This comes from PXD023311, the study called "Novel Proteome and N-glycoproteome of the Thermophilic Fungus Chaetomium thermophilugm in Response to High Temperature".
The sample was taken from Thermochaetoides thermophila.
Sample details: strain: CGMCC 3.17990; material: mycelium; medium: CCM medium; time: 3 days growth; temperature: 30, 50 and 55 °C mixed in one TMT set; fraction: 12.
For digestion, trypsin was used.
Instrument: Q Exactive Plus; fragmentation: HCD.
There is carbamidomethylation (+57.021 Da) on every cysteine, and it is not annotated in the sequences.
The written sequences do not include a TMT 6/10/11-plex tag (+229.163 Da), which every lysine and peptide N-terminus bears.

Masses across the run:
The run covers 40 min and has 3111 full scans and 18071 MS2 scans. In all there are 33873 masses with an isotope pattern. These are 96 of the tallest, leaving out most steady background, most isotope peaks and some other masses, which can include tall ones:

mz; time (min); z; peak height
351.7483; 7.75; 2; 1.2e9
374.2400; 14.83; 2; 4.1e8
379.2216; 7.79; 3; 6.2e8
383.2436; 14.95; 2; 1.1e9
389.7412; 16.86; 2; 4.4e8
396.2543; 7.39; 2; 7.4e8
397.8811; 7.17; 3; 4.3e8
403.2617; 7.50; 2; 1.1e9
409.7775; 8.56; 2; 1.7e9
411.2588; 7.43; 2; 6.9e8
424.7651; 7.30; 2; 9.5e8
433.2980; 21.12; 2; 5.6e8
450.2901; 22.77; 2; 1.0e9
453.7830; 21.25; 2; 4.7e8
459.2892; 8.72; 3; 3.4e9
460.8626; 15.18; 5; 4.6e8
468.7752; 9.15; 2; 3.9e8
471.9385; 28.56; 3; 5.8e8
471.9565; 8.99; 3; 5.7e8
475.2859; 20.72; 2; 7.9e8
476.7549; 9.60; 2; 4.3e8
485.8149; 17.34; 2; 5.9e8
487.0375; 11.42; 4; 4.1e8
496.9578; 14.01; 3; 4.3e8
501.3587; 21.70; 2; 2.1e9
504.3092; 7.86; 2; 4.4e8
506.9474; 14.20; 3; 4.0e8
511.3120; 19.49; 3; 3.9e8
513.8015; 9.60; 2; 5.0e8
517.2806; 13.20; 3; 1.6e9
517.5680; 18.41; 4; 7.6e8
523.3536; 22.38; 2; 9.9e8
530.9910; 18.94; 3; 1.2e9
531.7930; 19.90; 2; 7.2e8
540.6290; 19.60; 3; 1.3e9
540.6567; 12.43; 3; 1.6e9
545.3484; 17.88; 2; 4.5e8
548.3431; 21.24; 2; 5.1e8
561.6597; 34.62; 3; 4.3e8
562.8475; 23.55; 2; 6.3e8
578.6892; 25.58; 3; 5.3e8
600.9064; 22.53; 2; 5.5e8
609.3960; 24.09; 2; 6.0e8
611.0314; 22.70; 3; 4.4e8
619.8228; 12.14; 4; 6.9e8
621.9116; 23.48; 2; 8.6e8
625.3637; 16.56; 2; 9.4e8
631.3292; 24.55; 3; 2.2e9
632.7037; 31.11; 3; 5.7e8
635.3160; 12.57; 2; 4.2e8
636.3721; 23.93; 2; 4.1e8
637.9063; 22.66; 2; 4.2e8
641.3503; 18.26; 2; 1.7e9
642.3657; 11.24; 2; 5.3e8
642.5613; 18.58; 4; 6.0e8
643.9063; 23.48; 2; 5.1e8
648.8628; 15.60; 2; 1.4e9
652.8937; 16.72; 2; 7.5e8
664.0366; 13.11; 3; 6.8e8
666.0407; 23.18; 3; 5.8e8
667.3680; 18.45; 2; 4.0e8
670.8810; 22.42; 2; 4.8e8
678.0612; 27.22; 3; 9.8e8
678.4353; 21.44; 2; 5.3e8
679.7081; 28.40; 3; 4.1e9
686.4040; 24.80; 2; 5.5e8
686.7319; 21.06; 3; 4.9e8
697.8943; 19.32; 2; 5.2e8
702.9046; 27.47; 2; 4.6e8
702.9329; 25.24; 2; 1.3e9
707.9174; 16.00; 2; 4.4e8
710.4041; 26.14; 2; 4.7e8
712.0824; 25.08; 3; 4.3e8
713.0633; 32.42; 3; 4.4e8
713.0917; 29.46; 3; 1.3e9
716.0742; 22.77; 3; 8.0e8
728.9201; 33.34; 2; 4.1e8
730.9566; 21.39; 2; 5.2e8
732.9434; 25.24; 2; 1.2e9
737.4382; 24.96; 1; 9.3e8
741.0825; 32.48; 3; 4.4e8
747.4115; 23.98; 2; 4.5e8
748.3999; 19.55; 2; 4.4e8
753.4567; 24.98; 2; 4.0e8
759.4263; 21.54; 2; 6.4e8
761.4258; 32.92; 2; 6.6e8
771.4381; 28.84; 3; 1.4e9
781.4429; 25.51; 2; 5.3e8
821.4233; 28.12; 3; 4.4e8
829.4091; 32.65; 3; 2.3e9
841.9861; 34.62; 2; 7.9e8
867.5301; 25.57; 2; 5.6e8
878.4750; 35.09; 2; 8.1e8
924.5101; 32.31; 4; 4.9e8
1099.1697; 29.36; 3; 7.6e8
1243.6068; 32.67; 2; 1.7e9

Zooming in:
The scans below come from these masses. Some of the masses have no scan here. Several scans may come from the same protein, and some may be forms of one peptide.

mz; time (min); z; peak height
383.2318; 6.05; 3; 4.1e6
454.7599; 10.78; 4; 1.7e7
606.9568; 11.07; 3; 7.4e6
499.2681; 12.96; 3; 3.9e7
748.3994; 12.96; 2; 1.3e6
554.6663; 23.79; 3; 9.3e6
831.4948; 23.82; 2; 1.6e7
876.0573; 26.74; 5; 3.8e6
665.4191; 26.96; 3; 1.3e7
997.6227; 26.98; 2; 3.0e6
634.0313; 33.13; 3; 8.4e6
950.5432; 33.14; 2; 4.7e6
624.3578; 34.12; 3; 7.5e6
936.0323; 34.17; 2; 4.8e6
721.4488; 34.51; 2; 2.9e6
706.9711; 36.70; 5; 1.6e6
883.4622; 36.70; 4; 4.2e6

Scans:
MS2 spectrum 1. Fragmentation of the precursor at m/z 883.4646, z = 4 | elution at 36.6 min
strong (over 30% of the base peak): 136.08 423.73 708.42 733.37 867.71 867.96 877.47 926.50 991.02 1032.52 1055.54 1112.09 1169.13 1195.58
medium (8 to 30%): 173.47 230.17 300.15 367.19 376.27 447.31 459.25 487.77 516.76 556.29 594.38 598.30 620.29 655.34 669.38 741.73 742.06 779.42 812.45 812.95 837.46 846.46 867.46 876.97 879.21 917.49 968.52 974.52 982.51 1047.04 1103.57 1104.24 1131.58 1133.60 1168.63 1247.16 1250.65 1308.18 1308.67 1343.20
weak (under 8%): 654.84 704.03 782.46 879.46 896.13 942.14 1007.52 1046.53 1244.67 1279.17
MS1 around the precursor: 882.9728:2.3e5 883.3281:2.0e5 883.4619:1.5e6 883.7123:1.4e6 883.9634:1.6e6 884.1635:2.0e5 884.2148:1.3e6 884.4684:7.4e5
Best candidate: M[Oxidation]GADLIADYIIEEVEKYEHENFAK
Confidence: 99%
Not ruled out: none in contention
Matched peaks: 376.27 (y1) | 447.31 (y2) | 594.38 (y3) | 708.42 (y4) | 837.46 (y5) | 974.52 (y6) | 487.77 (y6^2) | 1103.57 (y7) | 812.45 (y9^2) | 876.97 (y10^2) | 926.50 (y11^2) | 991.02 (y12^2) | 1055.54 (y13^2) | 704.03 (y13^3) | 1112.09 (y14^2) | 741.73 (y14^3) | 1168.63 (y15^2) | 779.42 (y15^3) | 1343.20 (y18^2) | 620.29 (b4) | 733.37 (b5) | 846.46 (b6) | 917.49 (b7) | 1032.52 (b8) | 1195.58 (b9) | 1308.67 (b10) | 1279.17 (b18^2) | 867.96 (y10-H2O^2) | 982.51 (y12-NH3^2) | 1046.53 (y13-H2O^2) | 1047.04 (y13-NH3^2) | 556.29 (b4-CH4SO) | 669.38 (b5-CH4SO) | 782.46 (b6-CH4SO) | 968.52 (b8-CH4SO) | 1131.58 (b9-CH4SO) | 1244.67 (b10-CH4SO) | 867.46 (prec-CH4SO^4) | 879.21 (prec-NH3^4) | 300.15 (ADL internal) | 136.08 (immonium Y) | 230.17 (intact tag) | 742.06 (y14^3 isotope) | 812.95 (y9^2 isotope) | 867.71 (prec-CH4SO^4 isotope) | 877.47 (y10^2 isotope) | 879.46 (prec-NH3^4 isotope) | 1169.13 (y15^2 isotope)

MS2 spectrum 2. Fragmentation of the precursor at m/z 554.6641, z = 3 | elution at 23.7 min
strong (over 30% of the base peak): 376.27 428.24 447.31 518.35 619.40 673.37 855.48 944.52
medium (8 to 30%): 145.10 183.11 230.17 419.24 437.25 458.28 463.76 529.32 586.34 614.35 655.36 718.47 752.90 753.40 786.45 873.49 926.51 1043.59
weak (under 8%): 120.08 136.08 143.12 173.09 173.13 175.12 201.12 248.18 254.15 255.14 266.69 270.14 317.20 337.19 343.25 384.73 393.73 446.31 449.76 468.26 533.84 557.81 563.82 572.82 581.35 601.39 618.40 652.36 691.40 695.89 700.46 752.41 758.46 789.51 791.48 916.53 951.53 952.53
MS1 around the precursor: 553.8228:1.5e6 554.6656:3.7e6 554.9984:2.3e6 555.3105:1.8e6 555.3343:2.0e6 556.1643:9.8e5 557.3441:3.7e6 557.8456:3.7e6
Best candidate: LN[Deamidated]AGSLSAVTAAK
Confidence: 99%
Not ruled out: none in contention
Matched peaks: 376.27 (y1) | 447.31 (y2) | 518.35 (y3) | 619.40 (y4) | 718.47 (y5) | 789.51 (y6) | 343.25 (b1) | 458.28 (b2) | 529.32 (b3) | 586.34 (b4) | 673.37 (b5) | 786.45 (b6) | 873.49 (b7) | 944.52 (b8) | 1043.59 (b9) | 601.39 (y4-H2O) | 700.46 (y5-H2O) | 655.36 (b5-H2O) | 855.48 (b7-H2O) | 926.51 (b8-H2O) | 758.46 (a6) | 916.53 (a8) | 145.10 (TA-CO internal) | 173.09 (TA internal) | 173.13 (SL-CO internal) | 183.11 (SL-H2O internal) | 201.12 (SL internal) | 230.17 (intact tag)

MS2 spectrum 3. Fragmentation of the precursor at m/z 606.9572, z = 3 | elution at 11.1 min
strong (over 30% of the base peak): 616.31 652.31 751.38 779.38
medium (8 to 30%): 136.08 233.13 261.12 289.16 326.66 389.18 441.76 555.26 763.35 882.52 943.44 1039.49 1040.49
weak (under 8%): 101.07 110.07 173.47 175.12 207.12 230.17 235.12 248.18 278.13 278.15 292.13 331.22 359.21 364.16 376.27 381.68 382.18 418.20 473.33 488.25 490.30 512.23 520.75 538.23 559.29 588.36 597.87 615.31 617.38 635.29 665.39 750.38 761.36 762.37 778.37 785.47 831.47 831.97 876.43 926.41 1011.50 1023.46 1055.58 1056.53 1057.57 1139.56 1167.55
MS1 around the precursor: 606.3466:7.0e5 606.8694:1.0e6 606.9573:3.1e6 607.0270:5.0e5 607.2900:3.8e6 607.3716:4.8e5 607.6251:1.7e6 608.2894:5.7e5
Best candidate: EEAGYPYQPHENR
Confidence: 99%
Not ruled out: none in contention
Matched peaks: 175.12 (y1) | 289.16 (y2) | 418.20 (y3) | 555.26 (y4) | 278.13 (y4^2) | 652.31 (y5) | 326.66 (y5^2) | 943.44 (y7) | 1040.49 (y8) | 520.75 (y8^2) | 359.21 (b1) | 488.25 (b2) | 559.29 (b3) | 616.31 (b4) | 779.38 (b5) | 876.43 (b6) | 1039.49 (b7) | 1167.55 (b8) | 538.23 (y4-NH3) | 635.29 (y5-NH3) | 762.37 (y6-H2O) | 763.35 (y6-NH3) | 381.68 (y6-H2O^2) | 382.18 (y6-NH3^2) | 926.41 (y7-NH3) | 1023.46 (y8-NH3) | 512.23 (y8-NH3^2) | 761.36 (b5-H2O) | 331.22 (a1) | 751.38 (a5) | 1011.50 (a7) | 1139.56 (a8) | 207.12 (PH-CO internal) | 233.13 (YP-CO internal) | 235.12 (PH internal) | 261.12 (YP internal) | 292.13 (YQ internal) | 364.16 (PHE internal) | 389.18 (PYQ internal) | 101.07 (immonium Q) | 110.07 (immonium H) | 136.08 (immonium Y) | 230.17 (intact tag)

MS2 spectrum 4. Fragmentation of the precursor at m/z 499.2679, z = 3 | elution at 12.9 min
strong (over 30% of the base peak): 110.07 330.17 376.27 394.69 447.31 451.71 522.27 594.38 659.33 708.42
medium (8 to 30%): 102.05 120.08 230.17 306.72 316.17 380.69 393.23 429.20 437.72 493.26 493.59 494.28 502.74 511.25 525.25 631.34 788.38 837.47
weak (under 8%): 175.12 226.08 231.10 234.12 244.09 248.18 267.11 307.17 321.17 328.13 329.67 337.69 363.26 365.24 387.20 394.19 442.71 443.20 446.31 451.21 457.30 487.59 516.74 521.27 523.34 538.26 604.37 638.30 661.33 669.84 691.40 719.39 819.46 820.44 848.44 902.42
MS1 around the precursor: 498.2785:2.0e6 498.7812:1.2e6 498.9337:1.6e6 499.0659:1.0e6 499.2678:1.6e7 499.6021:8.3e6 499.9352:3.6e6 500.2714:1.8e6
Against scan 1, the neutral mass is about 2035.05 Da lighter. Shared peaks include that scan's y1, y2, y3, y4 and y5.
Best candidate: YEHENFAK
Confidence: 99%
Not ruled out: none in contention
Matched peaks: 376.27 (y1) | 447.31 (y2) | 594.38 (y3) | 708.42 (y4) | 837.47 (y5) | 393.23 (b1) | 522.27 (b2) | 659.33 (b3) | 330.17 (b3^2) | 788.38 (b4) | 394.69 (b4^2) | 902.42 (b5) | 451.71 (b5^2) | 525.25 (b6^2) | 691.40 (y4-NH3) | 819.46 (y5-H2O) | 820.44 (y5-NH3) | 321.17 (b3-H2O^2) | 442.71 (b5-H2O^2) | 443.20 (b5-NH3^2) | 516.74 (b6-NH3^2) | 365.24 (a1) | 494.28 (a2) | 631.34 (a3) | 493.26 (prec-H2O^3) | 493.59 (prec-NH3^3) | 226.08 (EN-H2O internal) | 244.09 (EN internal) | 267.11 (EH internal) | 102.05 (immonium E) | 110.07 (immonium H) | 120.08 (immonium F) | 230.17 (intact tag)

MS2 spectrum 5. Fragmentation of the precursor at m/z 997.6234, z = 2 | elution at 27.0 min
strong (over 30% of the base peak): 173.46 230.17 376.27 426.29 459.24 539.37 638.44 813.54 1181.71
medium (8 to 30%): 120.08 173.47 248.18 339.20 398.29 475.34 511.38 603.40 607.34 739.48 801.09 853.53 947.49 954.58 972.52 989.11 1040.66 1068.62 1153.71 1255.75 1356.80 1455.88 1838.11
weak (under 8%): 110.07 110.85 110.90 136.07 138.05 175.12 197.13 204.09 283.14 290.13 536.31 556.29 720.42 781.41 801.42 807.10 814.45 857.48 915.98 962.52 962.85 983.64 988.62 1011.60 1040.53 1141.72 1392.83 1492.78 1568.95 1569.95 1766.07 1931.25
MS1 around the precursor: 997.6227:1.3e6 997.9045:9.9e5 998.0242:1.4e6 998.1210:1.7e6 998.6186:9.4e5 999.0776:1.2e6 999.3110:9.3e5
Best candidate: PVIVTNTGGIPLQVK
Confidence: 99%
Not ruled out: none in contention
Matched peaks: 376.27 (y1) | 475.34 (y2) | 603.40 (y3) | 813.54 (y5) | 983.64 (y7) | 1040.66 (y8) | 1141.72 (y9) | 1255.75 (y10) | 1356.80 (y11) | 1455.88 (y12) | 1568.95 (y13) | 426.29 (b2) | 539.37 (b3) | 638.44 (b4) | 739.48 (b5) | 853.53 (b6) | 954.58 (b7) | 1011.60 (b8) | 1068.62 (b9) | 1181.71 (b10) | 398.29 (a2) | 511.38 (a3) | 1153.71 (a10) | 988.62 (prec-H2O^2) | 989.11 (prec-NH3^2) | 339.20 (PLQ internal) | 230.17 (intact tag) | 1569.95 (y13 isotope)

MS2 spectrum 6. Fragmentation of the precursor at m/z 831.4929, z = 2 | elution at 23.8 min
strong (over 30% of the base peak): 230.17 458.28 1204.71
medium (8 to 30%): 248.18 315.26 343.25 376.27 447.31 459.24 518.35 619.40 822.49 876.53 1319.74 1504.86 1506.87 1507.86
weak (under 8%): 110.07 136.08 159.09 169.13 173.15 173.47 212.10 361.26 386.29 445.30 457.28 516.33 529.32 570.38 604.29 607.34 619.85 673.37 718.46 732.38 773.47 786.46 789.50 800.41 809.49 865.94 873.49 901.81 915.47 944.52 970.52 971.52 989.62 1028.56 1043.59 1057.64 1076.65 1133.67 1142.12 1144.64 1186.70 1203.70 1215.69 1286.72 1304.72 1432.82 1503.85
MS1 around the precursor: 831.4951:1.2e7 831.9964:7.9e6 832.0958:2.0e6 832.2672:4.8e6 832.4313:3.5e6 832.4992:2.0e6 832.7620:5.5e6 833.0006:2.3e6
The same neutral mass as scan 2, in a different charge state and at about the same time. The peaks in common include that scan's b8, b9, y1, y2, y3, y4, y5 and y6.
Best candidate: LN[Deamidated]AGSLSAVTAAK
Confidence: 99%
Not ruled out: none in contention
Matched peaks: 376.27 (y1) | 447.31 (y2) | 518.35 (y3) | 619.40 (y4) | 718.46 (y5) | 789.50 (y6) | 876.53 (y7) | 989.62 (y8) | 1076.65 (y9) | 1133.67 (y10) | 1204.71 (y11) | 1319.74 (y12) | 343.25 (b1) | 458.28 (b2) | 529.32 (b3) | 673.37 (b5) | 786.46 (b6) | 873.49 (b7) | 944.52 (b8) | 1043.59 (b9) | 1144.64 (b10) | 1286.72 (b12) | 1186.70 (y11-H2O) | 315.26 (a1) | 822.49 (prec-H2O^2) | 230.17 (intact tag)

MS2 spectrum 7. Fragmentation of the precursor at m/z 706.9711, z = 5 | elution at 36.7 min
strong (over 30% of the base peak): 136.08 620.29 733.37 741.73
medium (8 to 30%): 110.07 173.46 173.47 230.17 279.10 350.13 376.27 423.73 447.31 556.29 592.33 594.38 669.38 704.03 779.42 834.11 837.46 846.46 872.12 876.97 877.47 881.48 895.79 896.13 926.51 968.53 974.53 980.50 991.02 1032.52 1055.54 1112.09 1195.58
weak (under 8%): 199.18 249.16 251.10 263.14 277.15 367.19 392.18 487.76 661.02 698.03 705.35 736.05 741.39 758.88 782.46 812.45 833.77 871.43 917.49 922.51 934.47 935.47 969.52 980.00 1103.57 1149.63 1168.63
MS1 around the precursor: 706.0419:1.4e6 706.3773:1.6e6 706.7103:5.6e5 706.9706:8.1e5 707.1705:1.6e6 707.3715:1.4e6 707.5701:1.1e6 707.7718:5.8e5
The same neutral mass as scan 1, at another charge and at about the same time. Recurring here: scan 1's y11^2, y12^2, y13^2, y13^3, y14^2, y14^3, y15^2 and y15^3.
Best candidate: M[Oxidation]GADLIADYIIEEVEKYEHENFAK
Confidence: 99%
Not ruled out: none in contention
Matched peaks: 376.27 (y1) | 447.31 (y2) | 594.38 (y3) | 837.46 (y5) | 974.53 (y6) | 487.76 (y6^2) | 1103.57 (y7) | 812.45 (y9^2) | 876.97 (y10^2) | 926.51 (y11^2) | 991.02 (y12^2) | 661.02 (y12^3) | 1055.54 (y13^2) | 704.03 (y13^3) | 1112.09 (y14^2) | 741.73 (y14^3) | 1168.63 (y15^2) | 779.42 (y15^3) | 833.77 (y16^3) | 872.12 (y17^3) | 895.79 (y18^3) | 620.29 (b4) | 733.37 (b5) | 846.46 (b6) | 917.49 (b7) | 1032.52 (b8) | 1195.58 (b9) | 556.29 (b4-CH4SO) | 669.38 (b5-CH4SO) | 782.46 (b6-CH4SO) | 968.53 (b8-CH4SO) | 249.16 (YI-CO internal) | 251.10 (DY-CO internal) | 277.15 (YI internal) | 279.10 (DY internal) | 350.13 (ADY internal) | 392.18 (DYI internal) | 110.07 (immonium H) | 136.08 (immonium Y) | 230.17 (intact tag) | 834.11 (y16^3 isotope) | 877.47 (y10^2 isotope) | 896.13 (y18^3 isotope)

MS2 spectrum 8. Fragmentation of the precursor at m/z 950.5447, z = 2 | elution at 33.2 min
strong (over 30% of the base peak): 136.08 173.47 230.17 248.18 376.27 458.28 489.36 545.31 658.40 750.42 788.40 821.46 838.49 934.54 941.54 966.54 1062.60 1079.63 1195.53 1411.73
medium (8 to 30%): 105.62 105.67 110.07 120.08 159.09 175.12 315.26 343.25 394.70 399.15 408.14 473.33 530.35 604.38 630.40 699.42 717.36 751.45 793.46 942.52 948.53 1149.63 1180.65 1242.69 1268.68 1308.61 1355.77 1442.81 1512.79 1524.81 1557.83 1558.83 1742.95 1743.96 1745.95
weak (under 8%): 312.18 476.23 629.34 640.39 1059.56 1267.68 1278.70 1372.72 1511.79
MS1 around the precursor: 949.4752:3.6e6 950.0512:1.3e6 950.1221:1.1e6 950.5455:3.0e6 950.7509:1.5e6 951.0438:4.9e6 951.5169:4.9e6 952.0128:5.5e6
Best candidate: LDSLYIQSFDIK
Confidence: 99%
Not ruled out: none in contention
Matched peaks: 376.27 (y1) | 489.36 (y2) | 604.38 (y3) | 751.45 (y4) | 838.49 (y5) | 966.54 (y6) | 1079.63 (y7) | 1242.69 (y8) | 1355.77 (y9) | 1442.81 (y10) | 1557.83 (y11) | 343.25 (b1) | 458.28 (b2) | 545.31 (b3) | 658.40 (b4) | 821.46 (b5) | 934.54 (b6) | 1062.60 (b7) | 1149.63 (b8) | 1411.73 (b10) | 1524.81 (b11) | 948.53 (y6-H2O) | 640.39 (b4-H2O) | 1278.70 (b9-H2O) | 315.26 (a1) | 630.40 (a4) | 793.46 (a5) | 941.54 (prec-H2O^2) | 120.08 (immonium F) | 136.08 (immonium Y) | 230.17 (intact tag) | 1558.83 (y11 isotope)

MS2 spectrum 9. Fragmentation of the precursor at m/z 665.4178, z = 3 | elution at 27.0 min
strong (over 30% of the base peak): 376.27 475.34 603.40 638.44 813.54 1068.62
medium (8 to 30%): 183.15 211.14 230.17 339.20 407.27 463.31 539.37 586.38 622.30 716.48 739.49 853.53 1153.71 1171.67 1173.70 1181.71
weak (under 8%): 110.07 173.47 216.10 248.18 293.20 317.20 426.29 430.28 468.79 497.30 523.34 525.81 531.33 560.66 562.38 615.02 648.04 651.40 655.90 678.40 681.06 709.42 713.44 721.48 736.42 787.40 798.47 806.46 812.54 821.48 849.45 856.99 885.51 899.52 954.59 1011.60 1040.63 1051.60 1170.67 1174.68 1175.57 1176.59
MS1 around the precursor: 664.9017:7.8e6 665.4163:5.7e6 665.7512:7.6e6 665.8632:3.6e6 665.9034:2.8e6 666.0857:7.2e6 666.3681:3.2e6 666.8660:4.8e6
Same neutral mass as scan 5, in a different charge state and at about the same time. Shared peaks include scan 5's b7, b8, b9, b10, y1, y2, y3 and y5.
Best candidate: PVIVTNTGGIPLQVK
Confidence: 99%
Not ruled out: none in contention
Matched peaks: 376.27 (y1) | 475.34 (y2) | 603.40 (y3) | 716.48 (y4) | 813.54 (y5) | 407.27 (y5^2) | 426.29 (b2) | 539.37 (b3) | 638.44 (b4) | 739.49 (b5) | 853.53 (b6) | 954.59 (b7) | 1011.60 (b8) | 1068.62 (b9) | 1181.71 (b10) | 586.38 (y3-NH3) | 721.48 (b5-H2O) | 1051.60 (b9-NH3) | 1040.63 (a9) | 1153.71 (a10) | 183.15 (IP-CO internal) | 211.14 (IP internal) | 216.10 (TN internal) | 339.20 (PLQ internal) | 230.17 (intact tag)

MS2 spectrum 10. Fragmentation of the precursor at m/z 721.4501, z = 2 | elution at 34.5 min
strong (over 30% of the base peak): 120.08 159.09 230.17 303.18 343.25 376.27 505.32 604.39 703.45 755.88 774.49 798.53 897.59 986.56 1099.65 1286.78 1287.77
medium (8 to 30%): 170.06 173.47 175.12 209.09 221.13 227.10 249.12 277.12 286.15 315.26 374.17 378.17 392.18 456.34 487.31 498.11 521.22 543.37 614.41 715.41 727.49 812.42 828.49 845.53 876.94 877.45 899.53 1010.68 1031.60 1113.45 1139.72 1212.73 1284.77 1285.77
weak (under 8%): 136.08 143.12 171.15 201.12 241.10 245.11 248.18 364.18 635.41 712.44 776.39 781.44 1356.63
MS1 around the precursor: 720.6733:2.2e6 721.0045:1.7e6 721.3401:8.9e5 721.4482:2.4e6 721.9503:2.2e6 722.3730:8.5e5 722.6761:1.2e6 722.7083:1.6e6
Best candidate: LLSALAVLEQR
Confidence: 99%
Not ruled out: none in contention
Matched peaks: 175.12 (y1) | 303.18 (y2) | 715.41 (y6) | 828.49 (y7) | 899.53 (y8) | 986.56 (y9) | 1099.65 (y10) | 343.25 (b1) | 456.34 (b2) | 543.37 (b3) | 614.41 (b4) | 727.49 (b5) | 798.53 (b6) | 897.59 (b7) | 1010.68 (b8) | 1139.72 (b9) | 286.15 (y2-NH3) | 315.26 (a1) | 712.44 (prec-H2O^2) | 230.17 (intact tag)

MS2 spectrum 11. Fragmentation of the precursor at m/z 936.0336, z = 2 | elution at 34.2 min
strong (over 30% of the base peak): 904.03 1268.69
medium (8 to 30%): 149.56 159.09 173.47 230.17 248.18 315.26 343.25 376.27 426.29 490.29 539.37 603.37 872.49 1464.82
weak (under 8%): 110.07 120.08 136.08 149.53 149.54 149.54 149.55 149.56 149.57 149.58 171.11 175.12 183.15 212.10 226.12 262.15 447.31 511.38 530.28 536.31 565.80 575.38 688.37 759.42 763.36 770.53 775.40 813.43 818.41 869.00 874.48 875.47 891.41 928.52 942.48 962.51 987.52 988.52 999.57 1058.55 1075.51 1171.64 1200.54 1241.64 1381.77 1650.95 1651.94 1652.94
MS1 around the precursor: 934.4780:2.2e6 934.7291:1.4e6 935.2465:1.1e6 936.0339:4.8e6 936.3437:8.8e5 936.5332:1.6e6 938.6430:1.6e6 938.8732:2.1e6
Best candidate: IM[Oxidation]LPLADALGAAVGASR
Confidence: 99%
Not ruled out: none in contention
Matched peaks: 175.12 (y1) | 262.15 (y2) | 688.37 (y8) | 872.49 (y10) | 987.52 (y11) | 1058.55 (y12) | 1171.64 (y13) | 1268.69 (y14) | 1381.77 (y15) | 343.25 (b1) | 490.29 (b2) | 603.37 (b3) | 999.57 (b7) | 1464.82 (y16-CH4SO) | 426.29 (b2-CH4SO) | 539.37 (b3-CH4SO) | 315.26 (a1) | 575.38 (a3) | 904.03 (prec-CH4SO^2) | 230.17 (intact tag) | 988.52 (y11 isotope)

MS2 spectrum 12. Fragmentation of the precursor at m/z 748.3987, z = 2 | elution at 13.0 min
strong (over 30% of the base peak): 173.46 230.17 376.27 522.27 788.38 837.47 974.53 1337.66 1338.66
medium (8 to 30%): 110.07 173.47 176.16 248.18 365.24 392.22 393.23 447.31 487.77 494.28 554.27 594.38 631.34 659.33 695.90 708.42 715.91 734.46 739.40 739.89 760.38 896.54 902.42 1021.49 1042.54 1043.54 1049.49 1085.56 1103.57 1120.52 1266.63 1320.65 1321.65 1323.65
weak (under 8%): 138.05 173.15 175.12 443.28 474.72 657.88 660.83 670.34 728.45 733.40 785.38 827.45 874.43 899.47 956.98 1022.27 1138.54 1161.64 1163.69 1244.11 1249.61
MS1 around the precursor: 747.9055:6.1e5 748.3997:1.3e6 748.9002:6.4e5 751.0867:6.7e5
The same neutral mass as scan 4, at another charge and at about the same time. Shared peaks include that scan's b3, b4, b5, y1, y2, y3, y4 and y5.
Best candidate: YEHENFAK
Confidence: 99%
Not ruled out: none in contention
Matched peaks: 376.27 (y1) | 447.31 (y2) | 594.38 (y3) | 708.42 (y4) | 837.47 (y5) | 974.53 (y6) | 487.77 (y6^2) | 1103.57 (y7) | 393.23 (b1) | 522.27 (b2) | 659.33 (b3) | 788.38 (b4) | 902.42 (b5) | 1049.49 (b6) | 1120.52 (b7) | 1085.56 (y7-H2O) | 365.24 (a1) | 494.28 (a2) | 631.34 (a3) | 760.38 (a4) | 874.43 (a5) | 1021.49 (a6) | 739.40 (prec-H2O^2) | 739.89 (prec-NH3^2) | 110.07 (immonium H) | 230.17 (intact tag)

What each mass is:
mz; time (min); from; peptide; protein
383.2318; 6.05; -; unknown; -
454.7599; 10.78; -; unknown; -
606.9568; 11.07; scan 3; EEAGYPYQPHENR; Trehalose synthase-like protein (G0S338)
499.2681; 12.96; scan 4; YEHENFAK; Trehalose synthase-like protein (G0S338)
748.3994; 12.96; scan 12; YEHENFAK; Trehalose synthase-like protein (G0S338)
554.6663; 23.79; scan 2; LN[Deamidated]AGSLSAVTAAK; Probable electron transfer flavoprotein subunit alpha (G0S648)
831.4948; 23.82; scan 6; LN[Deamidated]AGSLSAVTAAK; Probable electron transfer flavoprotein subunit alpha (G0S648)
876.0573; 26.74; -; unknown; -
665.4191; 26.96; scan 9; PVIVTNTGGIPLQVK; Trehalose synthase-like protein (G0S338)
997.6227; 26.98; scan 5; PVIVTNTGGIPLQVK; Trehalose synthase-like protein (G0S338)
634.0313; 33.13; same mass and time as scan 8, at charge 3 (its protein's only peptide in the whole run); LDSLYIQSFDIK; PNO1 (rests on one peptide)
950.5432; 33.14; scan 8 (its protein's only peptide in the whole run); LDSLYIQSFDIK; PNO1 (rests on one peptide)
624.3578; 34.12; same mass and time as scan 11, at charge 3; IM[Oxidation]LPLADALGAAVGASR; Probable electron transfer flavoprotein subunit alpha (G0S648)
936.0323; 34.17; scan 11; IM[Oxidation]LPLADALGAAVGASR; Probable electron transfer flavoprotein subunit alpha (G0S648)
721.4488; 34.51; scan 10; LLSALAVLEQR; Probable electron transfer flavoprotein subunit alpha (G0S648)
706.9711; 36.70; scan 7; M[Oxidation]GADLIADYIIEEVEKYEHENFAK; Trehalose synthase-like protein (G0S338)
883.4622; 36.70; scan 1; M[Oxidation]GADLIADYIIEEVEKYEHENFAK; Trehalose synthase-like protein (G0S338)

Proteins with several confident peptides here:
- Scans 1, 3, 4, 5, 7, 9 and 12: 4 peptides of Trehalose synthase-like protein (CTHT_0019540, G0S338, Chaetomium thermophilum). These scans cover residues 398-421, 886-900 and 987-999 of its 1039 residues.
- Scans 2, 6, 10 and 11: 3 peptides of Probable electron transfer flavoprotein subunit alpha (CTHT_0034170, G0S648, Chaetomium thermophilum). These scans cover residues 36-46, 50-62 and 251-267 of its 353 residues.